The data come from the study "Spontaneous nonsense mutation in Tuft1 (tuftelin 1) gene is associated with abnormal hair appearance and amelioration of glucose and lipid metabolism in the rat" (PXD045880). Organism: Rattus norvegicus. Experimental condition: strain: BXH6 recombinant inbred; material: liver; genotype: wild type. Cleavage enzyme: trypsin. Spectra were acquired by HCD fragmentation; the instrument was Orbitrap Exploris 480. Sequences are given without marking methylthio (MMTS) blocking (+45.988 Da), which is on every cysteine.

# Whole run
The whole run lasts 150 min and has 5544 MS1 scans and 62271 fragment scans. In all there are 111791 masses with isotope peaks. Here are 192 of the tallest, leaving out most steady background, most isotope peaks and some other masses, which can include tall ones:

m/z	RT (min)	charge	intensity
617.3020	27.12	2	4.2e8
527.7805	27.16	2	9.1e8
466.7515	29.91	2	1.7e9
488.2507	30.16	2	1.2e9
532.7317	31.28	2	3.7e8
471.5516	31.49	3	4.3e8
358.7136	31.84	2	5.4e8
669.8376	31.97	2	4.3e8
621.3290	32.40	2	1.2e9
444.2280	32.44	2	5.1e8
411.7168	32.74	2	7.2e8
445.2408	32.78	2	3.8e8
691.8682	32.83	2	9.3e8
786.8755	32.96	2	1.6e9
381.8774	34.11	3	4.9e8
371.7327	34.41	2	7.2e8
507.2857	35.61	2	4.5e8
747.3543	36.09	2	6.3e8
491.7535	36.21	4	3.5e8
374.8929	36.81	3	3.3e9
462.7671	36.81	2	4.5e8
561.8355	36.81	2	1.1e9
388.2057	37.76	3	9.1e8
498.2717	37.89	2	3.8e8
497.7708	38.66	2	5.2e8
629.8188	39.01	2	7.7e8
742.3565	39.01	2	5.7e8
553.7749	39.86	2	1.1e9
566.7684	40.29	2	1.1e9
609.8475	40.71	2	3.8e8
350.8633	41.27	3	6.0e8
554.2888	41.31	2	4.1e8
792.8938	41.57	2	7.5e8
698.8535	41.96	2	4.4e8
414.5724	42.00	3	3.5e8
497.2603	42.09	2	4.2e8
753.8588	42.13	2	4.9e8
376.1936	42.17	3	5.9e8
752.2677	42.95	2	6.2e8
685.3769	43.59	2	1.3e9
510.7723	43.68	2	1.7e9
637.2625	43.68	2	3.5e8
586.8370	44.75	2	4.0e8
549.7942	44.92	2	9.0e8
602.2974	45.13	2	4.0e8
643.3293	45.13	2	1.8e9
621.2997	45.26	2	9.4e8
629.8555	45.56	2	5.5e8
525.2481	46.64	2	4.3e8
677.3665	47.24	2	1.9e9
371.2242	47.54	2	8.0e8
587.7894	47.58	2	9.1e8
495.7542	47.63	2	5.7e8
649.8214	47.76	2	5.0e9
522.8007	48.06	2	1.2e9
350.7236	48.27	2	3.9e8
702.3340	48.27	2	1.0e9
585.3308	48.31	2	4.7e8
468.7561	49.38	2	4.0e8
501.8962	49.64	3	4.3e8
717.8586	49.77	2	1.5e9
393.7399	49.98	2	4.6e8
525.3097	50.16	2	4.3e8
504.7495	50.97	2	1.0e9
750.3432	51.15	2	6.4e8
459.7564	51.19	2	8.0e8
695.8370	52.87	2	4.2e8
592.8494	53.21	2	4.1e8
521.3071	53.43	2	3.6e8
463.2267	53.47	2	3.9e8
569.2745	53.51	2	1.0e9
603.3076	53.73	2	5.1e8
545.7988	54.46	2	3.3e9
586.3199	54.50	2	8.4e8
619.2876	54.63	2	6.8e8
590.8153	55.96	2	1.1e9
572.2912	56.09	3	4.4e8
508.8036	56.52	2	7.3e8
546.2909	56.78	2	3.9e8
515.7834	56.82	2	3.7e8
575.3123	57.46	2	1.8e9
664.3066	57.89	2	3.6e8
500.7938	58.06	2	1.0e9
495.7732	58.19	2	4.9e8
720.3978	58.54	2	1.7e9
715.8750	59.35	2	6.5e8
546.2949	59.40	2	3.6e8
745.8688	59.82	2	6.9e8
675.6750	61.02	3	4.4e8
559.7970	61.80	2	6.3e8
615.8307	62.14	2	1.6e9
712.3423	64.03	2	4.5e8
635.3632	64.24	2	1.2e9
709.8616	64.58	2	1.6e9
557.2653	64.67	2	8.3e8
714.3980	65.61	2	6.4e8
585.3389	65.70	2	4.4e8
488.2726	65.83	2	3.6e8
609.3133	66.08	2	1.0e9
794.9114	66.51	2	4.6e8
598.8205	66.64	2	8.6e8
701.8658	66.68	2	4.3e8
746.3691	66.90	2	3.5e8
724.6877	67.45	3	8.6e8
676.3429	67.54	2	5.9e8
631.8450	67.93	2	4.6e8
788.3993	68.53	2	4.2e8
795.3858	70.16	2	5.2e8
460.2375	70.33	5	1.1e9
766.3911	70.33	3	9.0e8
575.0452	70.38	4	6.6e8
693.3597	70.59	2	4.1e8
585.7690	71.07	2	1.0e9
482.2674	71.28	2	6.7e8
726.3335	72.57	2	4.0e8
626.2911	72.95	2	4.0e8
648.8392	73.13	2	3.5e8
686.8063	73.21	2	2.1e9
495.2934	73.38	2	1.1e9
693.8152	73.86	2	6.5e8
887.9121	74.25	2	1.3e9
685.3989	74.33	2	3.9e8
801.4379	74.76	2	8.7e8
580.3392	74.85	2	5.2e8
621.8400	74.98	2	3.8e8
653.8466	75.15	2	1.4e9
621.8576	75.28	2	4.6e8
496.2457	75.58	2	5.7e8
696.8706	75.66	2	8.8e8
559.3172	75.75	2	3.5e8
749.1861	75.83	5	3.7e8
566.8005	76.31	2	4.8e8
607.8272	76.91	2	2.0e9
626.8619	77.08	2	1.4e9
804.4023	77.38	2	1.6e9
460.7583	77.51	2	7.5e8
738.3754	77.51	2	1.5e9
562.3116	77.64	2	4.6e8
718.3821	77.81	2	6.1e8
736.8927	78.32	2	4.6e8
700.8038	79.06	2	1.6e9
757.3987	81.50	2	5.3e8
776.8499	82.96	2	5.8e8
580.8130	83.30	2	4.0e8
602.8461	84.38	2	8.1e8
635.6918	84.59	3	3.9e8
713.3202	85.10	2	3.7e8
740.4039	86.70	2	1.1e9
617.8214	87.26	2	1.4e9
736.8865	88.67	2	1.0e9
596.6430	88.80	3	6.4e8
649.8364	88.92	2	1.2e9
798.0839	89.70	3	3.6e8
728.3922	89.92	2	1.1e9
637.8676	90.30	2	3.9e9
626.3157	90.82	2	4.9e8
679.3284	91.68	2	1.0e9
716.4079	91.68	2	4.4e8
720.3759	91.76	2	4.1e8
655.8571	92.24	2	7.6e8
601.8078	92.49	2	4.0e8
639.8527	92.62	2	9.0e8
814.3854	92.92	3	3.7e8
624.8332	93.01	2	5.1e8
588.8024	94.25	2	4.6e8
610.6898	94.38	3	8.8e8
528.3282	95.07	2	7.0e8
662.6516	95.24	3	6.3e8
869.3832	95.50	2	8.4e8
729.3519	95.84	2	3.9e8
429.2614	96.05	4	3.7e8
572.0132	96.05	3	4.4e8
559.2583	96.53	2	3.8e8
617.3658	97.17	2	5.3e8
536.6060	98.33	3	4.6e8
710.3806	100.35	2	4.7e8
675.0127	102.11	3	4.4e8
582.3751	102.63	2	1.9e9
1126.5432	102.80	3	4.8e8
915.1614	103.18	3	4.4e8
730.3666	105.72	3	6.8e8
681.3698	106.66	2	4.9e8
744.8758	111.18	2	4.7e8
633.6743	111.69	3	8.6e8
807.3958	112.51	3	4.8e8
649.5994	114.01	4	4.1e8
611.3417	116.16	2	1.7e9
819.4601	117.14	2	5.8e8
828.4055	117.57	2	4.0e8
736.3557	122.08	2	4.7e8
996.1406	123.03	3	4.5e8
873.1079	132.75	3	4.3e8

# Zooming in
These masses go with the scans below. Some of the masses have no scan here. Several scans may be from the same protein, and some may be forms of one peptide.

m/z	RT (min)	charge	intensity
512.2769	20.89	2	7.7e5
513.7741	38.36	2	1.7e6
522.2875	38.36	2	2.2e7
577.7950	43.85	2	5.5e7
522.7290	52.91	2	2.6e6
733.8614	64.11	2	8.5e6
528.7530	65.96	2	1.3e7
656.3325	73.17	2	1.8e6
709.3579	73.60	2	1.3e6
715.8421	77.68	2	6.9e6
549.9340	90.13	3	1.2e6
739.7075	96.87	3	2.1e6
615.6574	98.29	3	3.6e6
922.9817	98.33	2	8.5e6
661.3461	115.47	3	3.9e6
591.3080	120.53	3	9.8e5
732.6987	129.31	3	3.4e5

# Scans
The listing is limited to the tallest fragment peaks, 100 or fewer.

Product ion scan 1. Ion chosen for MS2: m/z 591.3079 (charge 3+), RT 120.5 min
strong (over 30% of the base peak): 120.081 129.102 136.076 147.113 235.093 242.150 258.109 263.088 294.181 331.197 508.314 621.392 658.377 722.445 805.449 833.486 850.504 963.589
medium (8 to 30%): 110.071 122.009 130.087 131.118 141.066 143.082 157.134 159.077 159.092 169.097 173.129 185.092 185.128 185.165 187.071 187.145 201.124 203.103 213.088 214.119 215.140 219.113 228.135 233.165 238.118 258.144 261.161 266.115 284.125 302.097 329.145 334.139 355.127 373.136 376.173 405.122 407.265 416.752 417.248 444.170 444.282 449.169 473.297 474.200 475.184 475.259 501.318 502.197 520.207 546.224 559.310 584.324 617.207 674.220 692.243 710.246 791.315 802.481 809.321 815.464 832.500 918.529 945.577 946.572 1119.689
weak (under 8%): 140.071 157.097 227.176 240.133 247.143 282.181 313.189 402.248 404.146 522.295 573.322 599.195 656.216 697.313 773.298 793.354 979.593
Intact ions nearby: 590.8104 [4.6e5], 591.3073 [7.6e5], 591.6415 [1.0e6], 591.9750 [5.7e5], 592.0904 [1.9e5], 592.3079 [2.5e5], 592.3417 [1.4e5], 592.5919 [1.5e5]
Peak annotations:
  147.113 y1 +K
  294.181 y2 +F
  407.265 y3 +L
  508.314 y4 +T
  621.392 y5 +L
  722.445 y6 +T
  850.504 y7 +Q
  963.589 y8 +L
  1119.689 y10 +GV
  710.246 b7
  809.321 b8 +V
  129.102 y1-H2O
  130.087 y1-NH3
  832.500 y7-H2O
  833.486 y7-NH3
  416.752 y7-H2O(2+)
  945.577 y8-H2O
  473.297 y8-H2O(2+)
  213.088 b2-H2O
  284.125 b3-H2O
  692.243 b7-H2O
  791.315 b8-H2O
  203.103 a2
  240.133 TGV-H2O internal
  258.144 TGV internal
  120.081 immonium F
Sequence: ETACTTGVLQTLTLFK
P(correct): 99%
Protein: Aspartyl aminopeptidase (Dnpep, A6JW17)

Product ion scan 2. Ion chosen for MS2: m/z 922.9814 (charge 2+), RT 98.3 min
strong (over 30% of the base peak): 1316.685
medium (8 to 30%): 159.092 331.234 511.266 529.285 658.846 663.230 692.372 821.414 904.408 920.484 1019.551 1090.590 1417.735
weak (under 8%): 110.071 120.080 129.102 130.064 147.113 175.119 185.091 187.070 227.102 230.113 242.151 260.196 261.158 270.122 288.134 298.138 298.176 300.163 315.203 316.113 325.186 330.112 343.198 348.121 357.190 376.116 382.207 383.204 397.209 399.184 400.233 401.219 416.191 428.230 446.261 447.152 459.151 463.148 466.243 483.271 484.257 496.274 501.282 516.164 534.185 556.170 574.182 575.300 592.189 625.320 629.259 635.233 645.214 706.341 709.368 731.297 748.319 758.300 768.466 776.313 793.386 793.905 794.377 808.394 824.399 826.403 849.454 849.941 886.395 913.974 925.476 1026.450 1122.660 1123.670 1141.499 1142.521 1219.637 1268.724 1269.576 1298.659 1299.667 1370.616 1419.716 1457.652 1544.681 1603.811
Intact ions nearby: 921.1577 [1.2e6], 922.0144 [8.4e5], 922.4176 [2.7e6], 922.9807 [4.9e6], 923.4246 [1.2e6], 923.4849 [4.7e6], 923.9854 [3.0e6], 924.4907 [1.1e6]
Peak annotations:
  175.119 y1 +R
  692.372 y6
  821.414 y7 +E
  920.484 y8 +V
  1019.551 y9 +V
  1090.590 y10 +A
  1219.637 y11 +E
  1316.685 y12 +P
  658.846 y12(2+)
  1417.735 y13 +T
  709.368 y13(2+)
  1603.811 y14 +W
  242.151 b3 +AGL
  428.230 b4 +W
  826.403 b8
  925.476 b9 +V
  1299.667 y12-NH3
  849.941 y15-H2O(2+)
  511.266 b5-H2O
  808.394 b8-H2O
  400.233 a4
  913.974 p-H2O(2+)
  185.091 PS internal
  227.102 PE internal
  270.122 WT-H2O internal
  288.134 WT internal
  298.138 PEA internal
  357.190 GLW internal
  397.209 PEAV internal
  401.219 LWT internal
  496.274 PEAVV internal
  625.320 PEAVVE internal
  159.092 immonium W
Sequence: AGLWTPEAVVEYPSAVR
P(correct): 99%
Protein: S-methylmethionine--homocysteine S-methyltransferase BHMT2 (Bhmt2, Q68FT5)

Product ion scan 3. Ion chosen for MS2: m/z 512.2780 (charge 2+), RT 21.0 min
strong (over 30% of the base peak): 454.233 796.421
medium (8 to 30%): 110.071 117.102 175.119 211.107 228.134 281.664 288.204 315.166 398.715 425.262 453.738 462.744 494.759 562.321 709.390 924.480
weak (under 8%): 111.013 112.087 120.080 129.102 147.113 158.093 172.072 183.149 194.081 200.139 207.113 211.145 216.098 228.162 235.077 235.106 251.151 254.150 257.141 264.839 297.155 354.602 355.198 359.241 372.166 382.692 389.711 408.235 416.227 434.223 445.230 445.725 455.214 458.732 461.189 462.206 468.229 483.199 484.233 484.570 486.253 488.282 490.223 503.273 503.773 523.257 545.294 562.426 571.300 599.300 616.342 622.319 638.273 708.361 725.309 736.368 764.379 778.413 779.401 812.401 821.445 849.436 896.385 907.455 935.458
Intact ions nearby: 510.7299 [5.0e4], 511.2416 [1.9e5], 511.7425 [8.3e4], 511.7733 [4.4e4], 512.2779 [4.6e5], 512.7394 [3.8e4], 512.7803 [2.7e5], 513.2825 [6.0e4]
Peak annotations:
  175.119 y1 +R
  562.321 y4 +QMK
  281.664 y4(2+)
  709.390 y5 +F
  355.198 y5(2+)
  796.421 y6 +S
  398.715 y6(2+)
  924.480 y7 +Q
  462.744 y7(2+)
  228.134 b2 +VQ
  315.166 b3 +S
  849.436 b7
  158.093 y1-NH3
  545.294 y4-NH3
  778.413 y6-H2O
  779.401 y6-NH3
  389.711 y6-H2O(2+)
  907.455 y7-NH3
  453.738 y7-H2O(2+)
  454.233 y7-NH3(2+)
  211.107 b2-NH3
  297.155 b3-H2O
  200.139 a2
  821.445 a7
  503.273 p-H2O(2+)
  503.773 p-NH3(2+)
  216.098 QS internal
  112.087 immonium R-NH3
  120.080 immonium F
Sequence: VQSFQMKR
P(correct): 75%
Protein: Vacuolar protein sorting-associated protein 35 (Vps35, A0A8I6AI89), if the peptide is right

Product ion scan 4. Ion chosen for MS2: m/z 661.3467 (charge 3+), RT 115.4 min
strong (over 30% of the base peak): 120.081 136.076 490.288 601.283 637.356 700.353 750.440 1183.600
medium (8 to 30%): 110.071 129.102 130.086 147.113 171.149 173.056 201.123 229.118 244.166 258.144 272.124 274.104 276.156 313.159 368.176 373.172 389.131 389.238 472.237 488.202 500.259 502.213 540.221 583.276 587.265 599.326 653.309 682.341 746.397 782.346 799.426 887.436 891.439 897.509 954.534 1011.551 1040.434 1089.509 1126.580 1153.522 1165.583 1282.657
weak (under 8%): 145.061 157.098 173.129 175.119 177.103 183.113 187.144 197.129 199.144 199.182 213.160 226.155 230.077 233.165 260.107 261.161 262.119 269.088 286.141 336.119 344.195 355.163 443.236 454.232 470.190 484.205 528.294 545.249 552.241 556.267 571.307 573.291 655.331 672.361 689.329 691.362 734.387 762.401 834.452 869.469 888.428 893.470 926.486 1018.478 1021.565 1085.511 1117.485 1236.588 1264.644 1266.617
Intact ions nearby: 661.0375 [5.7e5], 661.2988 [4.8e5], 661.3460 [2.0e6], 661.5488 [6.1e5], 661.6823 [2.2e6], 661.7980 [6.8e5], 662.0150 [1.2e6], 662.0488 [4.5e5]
Peak annotations:
  147.113 y1 +K
  276.156 y2 +E
  389.238 y3 +L
  490.288 y4 +T
  637.356 y5 +F
  750.440 y6 +L
  897.509 y7 +F
  954.534 y8 +G
  1011.551 y9 +G
  1126.580 y10 +D
  1183.600 y11 +G
  1282.657 y12 +V
  229.118 b2 +LD
  373.172 b4 +SG
  502.213 b5 +E
  601.283 b6 +V
  700.353 b7 +V
  799.426 b8 +V
  1085.511 b12
  129.102 y1-H2O
  130.086 y1-NH3
  258.144 y2-H2O
  1165.583 y11-H2O
  355.163 b4-H2O
  484.205 b5-H2O
  583.276 b6-H2O
  682.341 b7-H2O
  201.123 a2
  573.291 a6
  672.361 a7
  145.061 SG internal
  157.098 VG internal
  171.149 VV-CO internal
  173.056 GD internal
  199.144 VV internal
  230.077 GDG internal
  233.165 FL-CO internal
  261.161 FL internal
  262.119 GGF internal
  272.124 VGD internal
  274.104 SGE internal
  286.141 GEV internal
  389.131 DSGE internal
  120.081 immonium F
Sequence: LDSGEVVVGDGGFLFTLEK
P(correct): 99%
Protein: S-methylmethionine--homocysteine S-methyltransferase BHMT2 (Bhmt2, Q68FT5)

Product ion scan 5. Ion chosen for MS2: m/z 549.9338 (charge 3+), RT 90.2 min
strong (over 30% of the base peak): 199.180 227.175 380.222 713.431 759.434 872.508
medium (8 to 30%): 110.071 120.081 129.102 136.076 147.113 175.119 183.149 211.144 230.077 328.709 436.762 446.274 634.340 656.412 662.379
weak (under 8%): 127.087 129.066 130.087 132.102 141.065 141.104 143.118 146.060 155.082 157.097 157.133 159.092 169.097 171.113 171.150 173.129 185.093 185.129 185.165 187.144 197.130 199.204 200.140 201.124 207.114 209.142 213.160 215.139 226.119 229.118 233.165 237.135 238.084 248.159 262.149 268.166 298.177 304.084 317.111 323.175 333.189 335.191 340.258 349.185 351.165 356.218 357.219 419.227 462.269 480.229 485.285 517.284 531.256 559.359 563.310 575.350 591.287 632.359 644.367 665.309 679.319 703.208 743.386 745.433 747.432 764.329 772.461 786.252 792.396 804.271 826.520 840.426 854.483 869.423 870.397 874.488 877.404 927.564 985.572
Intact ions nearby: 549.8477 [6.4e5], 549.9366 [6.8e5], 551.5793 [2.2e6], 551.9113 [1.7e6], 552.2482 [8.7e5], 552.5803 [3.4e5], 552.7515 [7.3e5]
Peak annotations:
  175.119 y1 +R
  262.149 y2 +S
  333.189 y3 +A
  446.274 y4 +L
  559.359 y5 +I
  656.412 y6 +P
  328.709 y6(2+)
  713.431 y7 +G
  357.219 y7(2+)
  826.520 y8 +I
  927.564 y9 +T
  230.077 b2 +ND
  317.111 b3 +S
  804.271 b8-H2O
Sequence: NDSPCGTTIGPILASR
P(correct): 99%
Protein: Aspartyl aminopeptidase (Dnpep, A6JW17)
Likely interfering peptide: LILPSIISSR, charge 2, m/z 549.85; its peaks: b2 227.175, b3 340.258, y3 349.185, y4 462.269, y5 575.350, y7 759.434

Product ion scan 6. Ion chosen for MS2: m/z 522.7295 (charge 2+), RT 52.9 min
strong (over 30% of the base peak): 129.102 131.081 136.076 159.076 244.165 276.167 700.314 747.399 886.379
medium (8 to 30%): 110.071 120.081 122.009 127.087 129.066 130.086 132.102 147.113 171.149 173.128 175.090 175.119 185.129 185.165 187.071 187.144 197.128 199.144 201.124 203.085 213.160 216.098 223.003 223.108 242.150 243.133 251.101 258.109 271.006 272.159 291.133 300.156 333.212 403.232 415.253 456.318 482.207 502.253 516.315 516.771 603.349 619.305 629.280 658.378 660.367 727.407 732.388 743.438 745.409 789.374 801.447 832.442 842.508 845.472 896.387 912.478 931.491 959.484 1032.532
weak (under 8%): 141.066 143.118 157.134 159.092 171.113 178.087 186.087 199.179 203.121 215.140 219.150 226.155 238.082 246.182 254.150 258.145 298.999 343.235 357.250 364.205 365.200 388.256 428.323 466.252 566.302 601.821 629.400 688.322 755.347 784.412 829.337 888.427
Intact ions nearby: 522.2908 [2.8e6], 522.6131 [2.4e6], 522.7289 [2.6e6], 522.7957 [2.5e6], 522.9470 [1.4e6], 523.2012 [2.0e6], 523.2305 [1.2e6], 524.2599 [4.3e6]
Peak annotations:
  147.113 y1 +K
  246.182 y2 +V
  333.212 y3 +S
  482.207 y4 +C
  629.280 y5 +F
  700.314 y6 +A
  886.379 y8 +GE
  159.076 b2 +SA
  216.098 b3 +G
  129.102 y1-H2O
  130.086 y1-NH3
  141.066 b2-H2O
  131.081 a2
  258.109 AGE internal
  120.081 immonium F
Sequence: SAGEAFCSVK
P(correct): 99%
Protein: Interferon gamma inducible protein, isoform CRA_a (Ifi47, A6HDU9)
Likely interfering peptide: CCSGSLVER, charge 2, m/z 523.20; its peaks: y1 175.119, b2 298.999, y3 403.232, y4 516.315, y5 603.349, y6 660.367, y7 747.399

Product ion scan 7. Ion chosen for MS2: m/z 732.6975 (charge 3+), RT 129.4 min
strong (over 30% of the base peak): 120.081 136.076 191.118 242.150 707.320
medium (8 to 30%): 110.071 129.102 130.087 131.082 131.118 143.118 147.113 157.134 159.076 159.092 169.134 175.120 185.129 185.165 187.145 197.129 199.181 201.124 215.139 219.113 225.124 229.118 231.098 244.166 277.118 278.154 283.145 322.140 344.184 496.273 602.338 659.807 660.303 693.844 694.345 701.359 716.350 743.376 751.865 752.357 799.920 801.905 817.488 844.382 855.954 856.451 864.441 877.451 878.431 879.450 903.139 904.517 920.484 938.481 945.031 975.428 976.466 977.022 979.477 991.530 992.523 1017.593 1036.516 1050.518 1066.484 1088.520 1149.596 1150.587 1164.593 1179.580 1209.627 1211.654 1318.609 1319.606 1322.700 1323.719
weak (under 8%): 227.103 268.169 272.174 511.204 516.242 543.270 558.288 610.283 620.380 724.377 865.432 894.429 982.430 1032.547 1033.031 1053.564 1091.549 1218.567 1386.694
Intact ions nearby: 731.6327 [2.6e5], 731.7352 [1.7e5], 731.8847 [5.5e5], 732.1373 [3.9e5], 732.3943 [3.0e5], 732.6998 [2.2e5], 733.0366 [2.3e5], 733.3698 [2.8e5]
Peak annotations:
  147.113 y1 +K
  278.154 y2 +M
  602.338 y5 +PQV
  1386.694 y12
  693.844 y12(2+)
  743.376 y13(2+) +V
  799.920 y14(2+) +L
  864.441 y15(2+) +E
  159.076 b2 +SA
  322.140 b3 +Y
  129.102 y1-H2O
  130.087 y1-NH3
  131.082 a2
  110.071 immonium H
  120.081 immonium F
  136.076 immonium Y
  694.345 y12(2+)+i
Sequence: SAYFELVSALCQHVPQVMK
P(correct): 99%
Protein: E3 ubiquitin-protein ligase listerin (Ltn1, F1M9Q3)

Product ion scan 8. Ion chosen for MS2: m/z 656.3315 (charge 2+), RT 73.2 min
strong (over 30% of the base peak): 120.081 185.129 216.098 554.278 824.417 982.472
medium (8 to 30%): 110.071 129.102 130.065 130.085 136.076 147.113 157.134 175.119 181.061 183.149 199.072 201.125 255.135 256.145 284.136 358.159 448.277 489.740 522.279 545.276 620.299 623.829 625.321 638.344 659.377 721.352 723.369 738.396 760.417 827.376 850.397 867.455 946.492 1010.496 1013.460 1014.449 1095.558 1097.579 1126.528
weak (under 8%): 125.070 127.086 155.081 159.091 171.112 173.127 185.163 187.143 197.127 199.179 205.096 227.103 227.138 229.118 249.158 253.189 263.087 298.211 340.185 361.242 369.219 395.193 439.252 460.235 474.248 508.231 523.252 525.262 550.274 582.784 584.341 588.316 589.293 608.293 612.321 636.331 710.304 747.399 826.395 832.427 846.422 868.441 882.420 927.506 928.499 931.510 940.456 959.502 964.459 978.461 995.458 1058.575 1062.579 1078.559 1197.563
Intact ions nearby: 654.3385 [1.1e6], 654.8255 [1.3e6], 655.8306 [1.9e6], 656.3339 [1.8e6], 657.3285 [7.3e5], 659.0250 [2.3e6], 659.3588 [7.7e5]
Peak annotations:
  147.113 y1 +K
  395.193 y3 +TM(+15.99)
  523.252 y4 +Q
  636.331 y5 +L
  723.369 y6 +S
  824.417 y7 +T
  1010.496 y8 +W
  554.278 y9(2+) +P
  582.784 y10(2+) +G
  205.096 b2 +FG
  129.102 y1-H2O
  130.085 y1-NH3
  760.417 y7-CH4SO
  946.492 y8-CH4SO
  522.279 y9-CH4SO(2+)
  545.276 y9-H2O(2+)
  284.136 b3-H2O
  120.081 immonium F
  159.091 immonium W
Sequence: FGPWTSLQTM(+15.99)K
P(correct): 90%
Protein: S-methylmethionine--homocysteine S-methyltransferase BHMT2 (Bhmt2, Q68FT5)

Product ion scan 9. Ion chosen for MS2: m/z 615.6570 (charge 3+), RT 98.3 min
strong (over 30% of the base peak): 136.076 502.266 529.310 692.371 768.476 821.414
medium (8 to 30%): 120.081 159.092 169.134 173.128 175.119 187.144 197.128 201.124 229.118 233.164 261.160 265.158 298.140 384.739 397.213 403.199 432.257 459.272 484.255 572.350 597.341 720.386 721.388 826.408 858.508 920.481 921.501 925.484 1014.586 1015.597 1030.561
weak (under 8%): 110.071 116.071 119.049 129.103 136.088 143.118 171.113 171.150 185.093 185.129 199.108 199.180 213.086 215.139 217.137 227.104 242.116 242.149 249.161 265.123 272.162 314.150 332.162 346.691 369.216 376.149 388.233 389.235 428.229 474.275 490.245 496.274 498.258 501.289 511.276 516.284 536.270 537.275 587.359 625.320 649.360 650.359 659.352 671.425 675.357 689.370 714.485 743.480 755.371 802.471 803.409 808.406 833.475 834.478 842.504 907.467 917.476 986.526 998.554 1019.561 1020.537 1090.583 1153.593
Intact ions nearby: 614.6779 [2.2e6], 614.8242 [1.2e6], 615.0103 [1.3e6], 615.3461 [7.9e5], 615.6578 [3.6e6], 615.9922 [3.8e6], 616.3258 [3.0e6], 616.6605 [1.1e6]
Same neutral mass as scan 2, at another charge and at about the same time. Shared peaks include that scan's b8, b9, y1, y6, y7, y8, y9 and y10.
Peak annotations:
  175.119 y1 +R
  432.257 y4 +SAV
  529.310 y5 +P
  265.158 y5(2+)
  692.371 y6 +Y
  346.691 y6(2+)
  821.414 y7 +E
  920.481 y8 +V
  1019.561 y9 +V
  1090.583 y10 +A
  242.149 b3 +AGL
  428.229 b4 +W
  755.371 b7 +TPE
  826.408 b8 +A
  925.484 b9 +V
  1153.593 b11 +VE
  803.409 y7-H2O
  808.406 b8-H2O
  907.467 b9-H2O
  143.118 GL-CO internal
  171.113 GL internal
  185.093 PS internal
  199.108 TP internal
  201.124 VE-CO internal
  227.104 PE internal
  229.118 VE internal
  298.140 PEA internal
  496.274 PEAVV internal
  625.320 PEAVVE internal
  136.076 immonium Y
  159.092 immonium W
Sequence: AGLWTPEAVVEYPSAVR
P(correct): 99%
Protein: S-methylmethionine--homocysteine S-methyltransferase BHMT2 (Bhmt2, Q68FT5)

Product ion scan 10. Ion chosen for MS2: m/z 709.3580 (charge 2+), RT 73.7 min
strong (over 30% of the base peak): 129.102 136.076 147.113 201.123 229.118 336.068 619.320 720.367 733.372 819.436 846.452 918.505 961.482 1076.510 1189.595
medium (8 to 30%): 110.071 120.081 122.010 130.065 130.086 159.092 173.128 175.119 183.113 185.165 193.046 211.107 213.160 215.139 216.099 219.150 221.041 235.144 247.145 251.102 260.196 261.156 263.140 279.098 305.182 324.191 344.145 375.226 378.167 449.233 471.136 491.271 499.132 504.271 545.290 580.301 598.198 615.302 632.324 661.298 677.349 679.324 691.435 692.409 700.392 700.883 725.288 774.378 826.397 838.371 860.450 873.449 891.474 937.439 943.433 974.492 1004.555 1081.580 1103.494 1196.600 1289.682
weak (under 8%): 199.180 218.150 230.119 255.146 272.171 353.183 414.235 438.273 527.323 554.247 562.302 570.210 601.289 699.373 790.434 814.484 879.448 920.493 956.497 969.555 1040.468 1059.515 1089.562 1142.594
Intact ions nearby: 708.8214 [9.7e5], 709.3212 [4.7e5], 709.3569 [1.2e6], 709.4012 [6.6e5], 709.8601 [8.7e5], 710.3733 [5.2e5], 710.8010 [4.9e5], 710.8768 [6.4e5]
Peak annotations:
  147.113 y1 +K
  260.196 y2 +L
  375.226 y3 +D
  504.271 y4 +E
  632.324 y5 +Q
  733.372 y6 +T
  846.452 y7 +L
  961.482 y8 +D
  1076.510 y9 +D
  1189.595 y10 +L
  229.118 b2 +EV
  129.102 y1-H2O
  130.086 y1-NH3
  615.302 y5-NH3
  211.107 b2-H2O
  324.191 b3-H2O
  554.247 b5-H2O
  201.123 a2
  344.145 LDD internal
Sequence: EVLDDLTQEDLK
P(correct): 99%
Protein: E3 ubiquitin-protein ligase listerin (Ltn1, F1M9Q3)

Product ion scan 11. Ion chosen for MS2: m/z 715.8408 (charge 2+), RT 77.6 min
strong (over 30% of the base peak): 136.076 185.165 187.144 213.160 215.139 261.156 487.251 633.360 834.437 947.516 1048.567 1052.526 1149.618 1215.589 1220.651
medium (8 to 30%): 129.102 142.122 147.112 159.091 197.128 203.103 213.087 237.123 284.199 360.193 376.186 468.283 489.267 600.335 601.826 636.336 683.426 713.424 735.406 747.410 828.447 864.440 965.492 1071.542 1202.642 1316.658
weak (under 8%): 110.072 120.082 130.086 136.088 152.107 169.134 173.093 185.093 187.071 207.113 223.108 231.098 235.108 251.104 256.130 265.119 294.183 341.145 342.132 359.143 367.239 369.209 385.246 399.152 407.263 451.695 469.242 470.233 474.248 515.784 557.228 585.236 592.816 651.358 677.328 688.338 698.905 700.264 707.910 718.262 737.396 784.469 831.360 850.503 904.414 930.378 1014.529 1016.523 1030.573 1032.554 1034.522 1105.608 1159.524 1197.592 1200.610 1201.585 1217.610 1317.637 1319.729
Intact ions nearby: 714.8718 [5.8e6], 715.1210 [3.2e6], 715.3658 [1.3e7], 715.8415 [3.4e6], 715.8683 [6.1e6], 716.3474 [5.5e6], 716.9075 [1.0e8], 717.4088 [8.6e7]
Peak annotations:
  147.112 y1 +K
  261.156 y2 +N
  487.251 y4 +PE
  600.335 y5 +L
  713.424 y6 +I
  828.447 y7 +D
  1014.529 y8 +W
  1071.542 y9 +G
  1200.610 y10 +E
  231.098 b2 +ET
  718.262 b6
  831.360 b7 +I
  129.102 y1-H2O
  130.086 y1-NH3
  469.242 y4-H2O
  470.233 y4-NH3
  213.087 b2-H2O
  342.132 b3-H2O
  399.152 b4-H2O
  585.236 b5-H2O
  700.264 b6-H2O
  203.103 a2
  341.145 PEN internal
  159.091 immonium W
Sequence: ETEGWDILPENK
P(correct): 90%
Protein: Aspartyl aminopeptidase (Dnpep, A6JW17)

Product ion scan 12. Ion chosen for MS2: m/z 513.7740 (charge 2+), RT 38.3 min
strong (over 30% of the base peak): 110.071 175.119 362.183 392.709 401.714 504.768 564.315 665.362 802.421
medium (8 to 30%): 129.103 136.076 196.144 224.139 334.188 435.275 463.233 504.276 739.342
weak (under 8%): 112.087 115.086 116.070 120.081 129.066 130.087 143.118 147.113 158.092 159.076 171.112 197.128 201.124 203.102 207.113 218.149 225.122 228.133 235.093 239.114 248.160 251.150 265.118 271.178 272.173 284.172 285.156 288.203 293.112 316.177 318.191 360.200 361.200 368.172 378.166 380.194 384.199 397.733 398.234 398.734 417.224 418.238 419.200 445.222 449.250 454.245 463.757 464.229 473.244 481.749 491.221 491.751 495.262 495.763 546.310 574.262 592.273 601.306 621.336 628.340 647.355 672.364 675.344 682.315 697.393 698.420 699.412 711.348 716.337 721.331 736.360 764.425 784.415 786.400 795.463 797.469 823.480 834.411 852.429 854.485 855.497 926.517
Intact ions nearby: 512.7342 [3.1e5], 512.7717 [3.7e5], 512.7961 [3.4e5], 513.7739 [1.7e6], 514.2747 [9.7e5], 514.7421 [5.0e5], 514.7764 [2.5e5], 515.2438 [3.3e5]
Peak annotations:
  175.119 y1 +R
  288.203 y2 +L
  435.275 y3 +F
  564.315 y4 +E
  665.362 y5 +T
  802.421 y6 +H
  401.714 y6(2+)
  225.122 b2 +(-17.03)-QL
  362.183 b3 +H
  463.233 b4 +T
  592.273 b5 +E
  739.342 b6 +F
  852.429 b7 +L
  158.092 y1-NH3
  271.178 y2-NH3
  647.355 y5-H2O
  784.415 y6-H2O
  392.709 y6-H2O(2+)
  449.250 y7-H2O(2+)
  207.113 b2-H2O
  445.222 b4-H2O
  574.262 b5-H2O
  721.331 b6-H2O
  834.411 b7-H2O
  197.128 a2
  334.188 a3
  711.348 a6
  504.768 p-H2O(2+)
  239.114 HT internal
  251.150 LH internal
  378.166 TEF internal
  110.071 immonium H
  112.087 immonium R-NH3
  120.081 immonium F
Sequence: (-17.03)-QLHTEFLR
P(correct): 99%
Protein: S-methylmethionine--homocysteine S-methyltransferase BHMT2 (Bhmt2, Q68FT5)

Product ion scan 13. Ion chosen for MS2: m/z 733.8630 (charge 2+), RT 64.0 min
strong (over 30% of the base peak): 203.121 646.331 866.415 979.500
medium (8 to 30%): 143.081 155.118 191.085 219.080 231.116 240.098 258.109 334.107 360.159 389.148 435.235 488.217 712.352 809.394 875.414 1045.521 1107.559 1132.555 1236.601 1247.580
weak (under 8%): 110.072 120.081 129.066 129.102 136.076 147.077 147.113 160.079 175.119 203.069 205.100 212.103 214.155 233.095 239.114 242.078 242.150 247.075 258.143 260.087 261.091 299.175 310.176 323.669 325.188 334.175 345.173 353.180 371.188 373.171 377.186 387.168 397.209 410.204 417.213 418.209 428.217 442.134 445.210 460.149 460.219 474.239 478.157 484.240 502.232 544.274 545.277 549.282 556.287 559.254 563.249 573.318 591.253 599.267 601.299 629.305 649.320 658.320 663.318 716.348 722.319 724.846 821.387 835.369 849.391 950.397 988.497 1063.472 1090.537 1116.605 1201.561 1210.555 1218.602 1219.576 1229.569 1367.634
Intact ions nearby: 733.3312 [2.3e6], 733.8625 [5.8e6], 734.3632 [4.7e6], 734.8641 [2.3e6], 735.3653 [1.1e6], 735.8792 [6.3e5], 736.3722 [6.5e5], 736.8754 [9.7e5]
Peak annotations:
  175.119 y1 +R
  435.235 y3 +PY
  549.282 y4 +N
  646.331 y5 +P
  809.394 y6 +Y
  866.415 y7 +G
  979.500 y8 +L
  1107.559 y9 +Q
  1236.601 y10 +E
  1367.634 y11 +M
  231.116 b2 +VM
  360.159 b3 +E
  488.217 b4 +Q
  601.299 b5 +L
  658.320 b6 +G
  821.387 b7 +Y
  418.209 y3-NH3
  629.305 y5-NH3
  849.391 y7-NH3
  1090.537 y9-NH3
  1219.576 y10-NH3
  203.121 a2
  460.219 a4
  212.103 PN internal
  214.155 QL-CO internal
  233.095 ME-CO internal
  240.098 EQ-H2O internal
  242.150 QL internal
  258.109 EQ internal
  261.091 ME internal
  334.175 LGY internal
  389.148 MEQ internal
  428.217 EQLG internal
  502.232 MEQL internal
  136.076 immonium Y
Sequence: VMEQLGYPNPYR
P(correct): 99%
Protein: Ferrochelatase (Fech, A0A8I6GEM4)

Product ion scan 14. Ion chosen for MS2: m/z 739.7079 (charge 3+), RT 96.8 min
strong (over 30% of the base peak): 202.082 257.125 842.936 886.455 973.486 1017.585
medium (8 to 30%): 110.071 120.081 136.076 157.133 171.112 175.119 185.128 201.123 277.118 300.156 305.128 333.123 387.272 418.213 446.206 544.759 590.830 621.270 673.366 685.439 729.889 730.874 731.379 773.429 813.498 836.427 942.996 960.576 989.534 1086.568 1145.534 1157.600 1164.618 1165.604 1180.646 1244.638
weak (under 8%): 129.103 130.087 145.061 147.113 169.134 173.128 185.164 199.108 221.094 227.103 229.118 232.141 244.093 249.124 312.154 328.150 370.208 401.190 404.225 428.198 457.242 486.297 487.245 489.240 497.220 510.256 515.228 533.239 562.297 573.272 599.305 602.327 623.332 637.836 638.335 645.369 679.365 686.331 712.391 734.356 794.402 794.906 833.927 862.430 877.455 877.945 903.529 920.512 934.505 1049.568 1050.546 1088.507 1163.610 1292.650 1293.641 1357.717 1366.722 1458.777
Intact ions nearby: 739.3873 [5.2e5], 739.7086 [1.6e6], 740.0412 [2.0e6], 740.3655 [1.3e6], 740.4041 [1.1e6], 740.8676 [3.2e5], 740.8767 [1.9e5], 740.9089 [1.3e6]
Peak annotations:
  175.119 y1 +R
  232.141 y2 +G
  489.240 y4 +QE
  602.327 y5 +L
  673.366 y6 +A
  836.427 y7 +Y
  973.486 y8 +H
  487.245 y8(2+)
  1086.568 y9 +I
  1157.600 y10 +A
  1357.717 y12 +LS
  679.365 y12(2+)
  1458.777 y13 +T
  729.889 y13(2+)
  794.402 y14(2+) +E
  842.936 y15(2+) +P
  886.455 y16(2+) +S
  942.996 y17(2+) +L
  145.061 b2 +SG
  202.082 b3 +G
  333.123 b4 +M
  446.206 b5 +L
  533.239 b6 +S
  833.927 y15-H2O(2+)
  877.455 y16-H2O(2+)
  877.945 y16-NH3(2+)
  428.198 b5-H2O
  515.228 b6-H2O
  305.128 a4
  418.213 a5
  157.133 AI-CO internal
  173.128 LS-CO internal
  185.128 AI internal
  199.108 PE-CO internal
  201.123 LS internal
  227.103 PE internal
  328.150 PET internal
  599.305 PETLSA internal
  110.071 immonium H
  136.076 immonium Y
  794.906 y14(2+)+i
Sequence: SGGMLSPETLSAIHYALQEGR
P(correct): 98%
Protein: Interferon gamma inducible protein, isoform CRA_a (Ifi47, A6HDU9)

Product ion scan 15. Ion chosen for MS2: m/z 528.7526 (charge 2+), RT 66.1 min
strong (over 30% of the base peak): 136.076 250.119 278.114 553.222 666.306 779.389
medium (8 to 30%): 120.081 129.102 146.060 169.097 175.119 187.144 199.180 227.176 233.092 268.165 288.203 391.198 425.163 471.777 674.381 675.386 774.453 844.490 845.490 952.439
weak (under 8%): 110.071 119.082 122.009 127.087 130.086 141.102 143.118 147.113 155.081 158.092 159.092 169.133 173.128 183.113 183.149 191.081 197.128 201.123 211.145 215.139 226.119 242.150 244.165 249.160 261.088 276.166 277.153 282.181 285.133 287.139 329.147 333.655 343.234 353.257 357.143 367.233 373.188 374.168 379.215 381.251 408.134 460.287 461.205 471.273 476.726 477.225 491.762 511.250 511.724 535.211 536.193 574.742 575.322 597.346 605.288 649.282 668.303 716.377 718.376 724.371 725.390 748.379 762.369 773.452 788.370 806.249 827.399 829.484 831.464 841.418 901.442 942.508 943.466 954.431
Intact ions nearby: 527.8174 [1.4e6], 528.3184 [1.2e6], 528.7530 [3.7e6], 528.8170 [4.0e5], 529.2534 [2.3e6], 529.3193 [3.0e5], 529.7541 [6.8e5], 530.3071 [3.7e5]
Peak annotations:
  175.119 y1 +R
  276.166 y2 +T
  425.163 y3 +C
  553.222 y4 +Q
  666.306 y5 +L
  333.655 y5(2+)
  779.389 y6 +L
  278.114 b2 +NY
  391.198 b3 +L
  158.092 y1-NH3
  408.134 y3-NH3
  535.211 y4-H2O
  536.193 y4-NH3
  649.282 y5-NH3
  762.369 y6-NH3
  261.088 b2-NH3
  373.188 b3-H2O
  374.168 b3-NH3
  250.119 a2
  199.180 LL-CO internal
  227.176 LL internal
  242.150 LQ internal
  249.160 YL-CO internal
  277.153 YL internal
  136.076 immonium Y
Sequence: NYLLQCTR
P(correct): 99%
Protein: Vacuolar protein sorting-associated protein 35 (Vps35, A0A8I6AI89)

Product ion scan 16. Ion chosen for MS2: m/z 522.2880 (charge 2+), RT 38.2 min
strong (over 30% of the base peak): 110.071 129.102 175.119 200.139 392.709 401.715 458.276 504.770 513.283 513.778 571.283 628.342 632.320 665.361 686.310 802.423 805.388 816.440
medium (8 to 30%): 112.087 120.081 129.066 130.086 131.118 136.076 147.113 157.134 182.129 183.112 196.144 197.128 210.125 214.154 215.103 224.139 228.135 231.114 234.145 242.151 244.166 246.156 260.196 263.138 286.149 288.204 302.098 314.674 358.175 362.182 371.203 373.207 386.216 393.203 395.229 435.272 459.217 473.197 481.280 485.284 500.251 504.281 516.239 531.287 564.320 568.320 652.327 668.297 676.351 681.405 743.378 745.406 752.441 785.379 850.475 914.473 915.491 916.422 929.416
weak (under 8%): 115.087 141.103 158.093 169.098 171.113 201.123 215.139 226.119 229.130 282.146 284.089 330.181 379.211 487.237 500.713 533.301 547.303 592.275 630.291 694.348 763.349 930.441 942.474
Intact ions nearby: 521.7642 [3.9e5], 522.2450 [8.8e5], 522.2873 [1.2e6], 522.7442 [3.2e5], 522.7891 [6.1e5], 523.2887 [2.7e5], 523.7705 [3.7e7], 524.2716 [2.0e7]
Relative to scan 12, this peptide measures about 17.03 Da heavier. Shared peaks include scan 12's y1, y2, y3, y4, y5, y6 and y6(2+). Shifted by that mass: that scan's b2 to 242.151, b3 to 379.211.
Peak annotations:
  175.119 y1 +R
  288.204 y2 +L
  435.272 y3 +F
  564.320 y4 +E
  665.361 y5 +T
  802.423 y6 +H
  401.715 y6(2+)
  242.151 b2 +QL
  379.211 b3 +H
  158.093 y1-NH3
  392.709 y6-H2O(2+)
  393.203 y6-NH3(2+)
  224.139 b2-H2O
  362.182 b3-NH3
  592.275 b5-NH3
  214.154 a2
  513.283 p-H2O(2+)
  513.778 p-NH3(2+)
  110.071 immonium H
  112.087 immonium R-NH3
  120.081 immonium F
Sequence: QLHTEFLR
P(correct): 99%
Protein: S-methylmethionine--homocysteine S-methyltransferase BHMT2 (Bhmt2, Q68FT5)

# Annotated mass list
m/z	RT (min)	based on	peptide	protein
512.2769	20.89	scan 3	VQSFQMKR (uncertain)	Vps35, if the peptide is right
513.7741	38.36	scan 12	(-17.03)-QLHTEFLR	Bhmt2
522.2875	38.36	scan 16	QLHTEFLR	Bhmt2
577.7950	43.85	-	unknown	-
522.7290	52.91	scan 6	SAGEAFCSVK	Ifi47
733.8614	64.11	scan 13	VMEQLGYPNPYR	Fech
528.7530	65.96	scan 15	NYLLQCTR	Vps35
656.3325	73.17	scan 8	FGPWTSLQTM(+15.99)K	Bhmt2
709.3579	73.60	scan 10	EVLDDLTQEDLK	Ltn1
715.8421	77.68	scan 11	ETEGWDILPENK	Dnpep
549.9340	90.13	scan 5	NDSPCGTTIGPILASR	Dnpep
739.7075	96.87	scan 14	SGGMLSPETLSAIHYALQEGR	Ifi47
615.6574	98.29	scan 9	AGLWTPEAVVEYPSAVR	Bhmt2
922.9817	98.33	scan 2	AGLWTPEAVVEYPSAVR	Bhmt2
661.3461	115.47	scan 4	LDSGEVVVGDGGFLFTLEK	Bhmt2
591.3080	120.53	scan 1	ETACTTGVLQTLTLFK	Dnpep
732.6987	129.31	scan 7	SAYFELVSALCQHVPQVMK	Ltn1

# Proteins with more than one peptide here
- Scans 1, 5 and 11: 3 peptides of Aspartyl aminopeptidase (Dnpep, A6JW17). These scans cover residues 57-68, 414-429 and 449-464 of its 480 residues.
- Scans 2, 4, 8, 9, 12 and 16: 4 peptides of S-methylmethionine--homocysteine S-methyltransferase BHMT2 (Bhmt2, Q68FT5). These scans cover residues 17-35, 41-65 and 210-220 of its 363 residues.
- Scans 6 and 14: 2 peptides of Interferon gamma inducible protein, isoform CRA_a (Ifi47, A6HDU9). These scans cover residues 47-67 and 382-391 of its 432 residues.
- Scans 7 and 10: 2 peptides of E3 ubiquitin-protein ligase listerin (Ltn1, F1M9Q3). These scans cover residues 304-322 and 732-743 of its 1798 residues.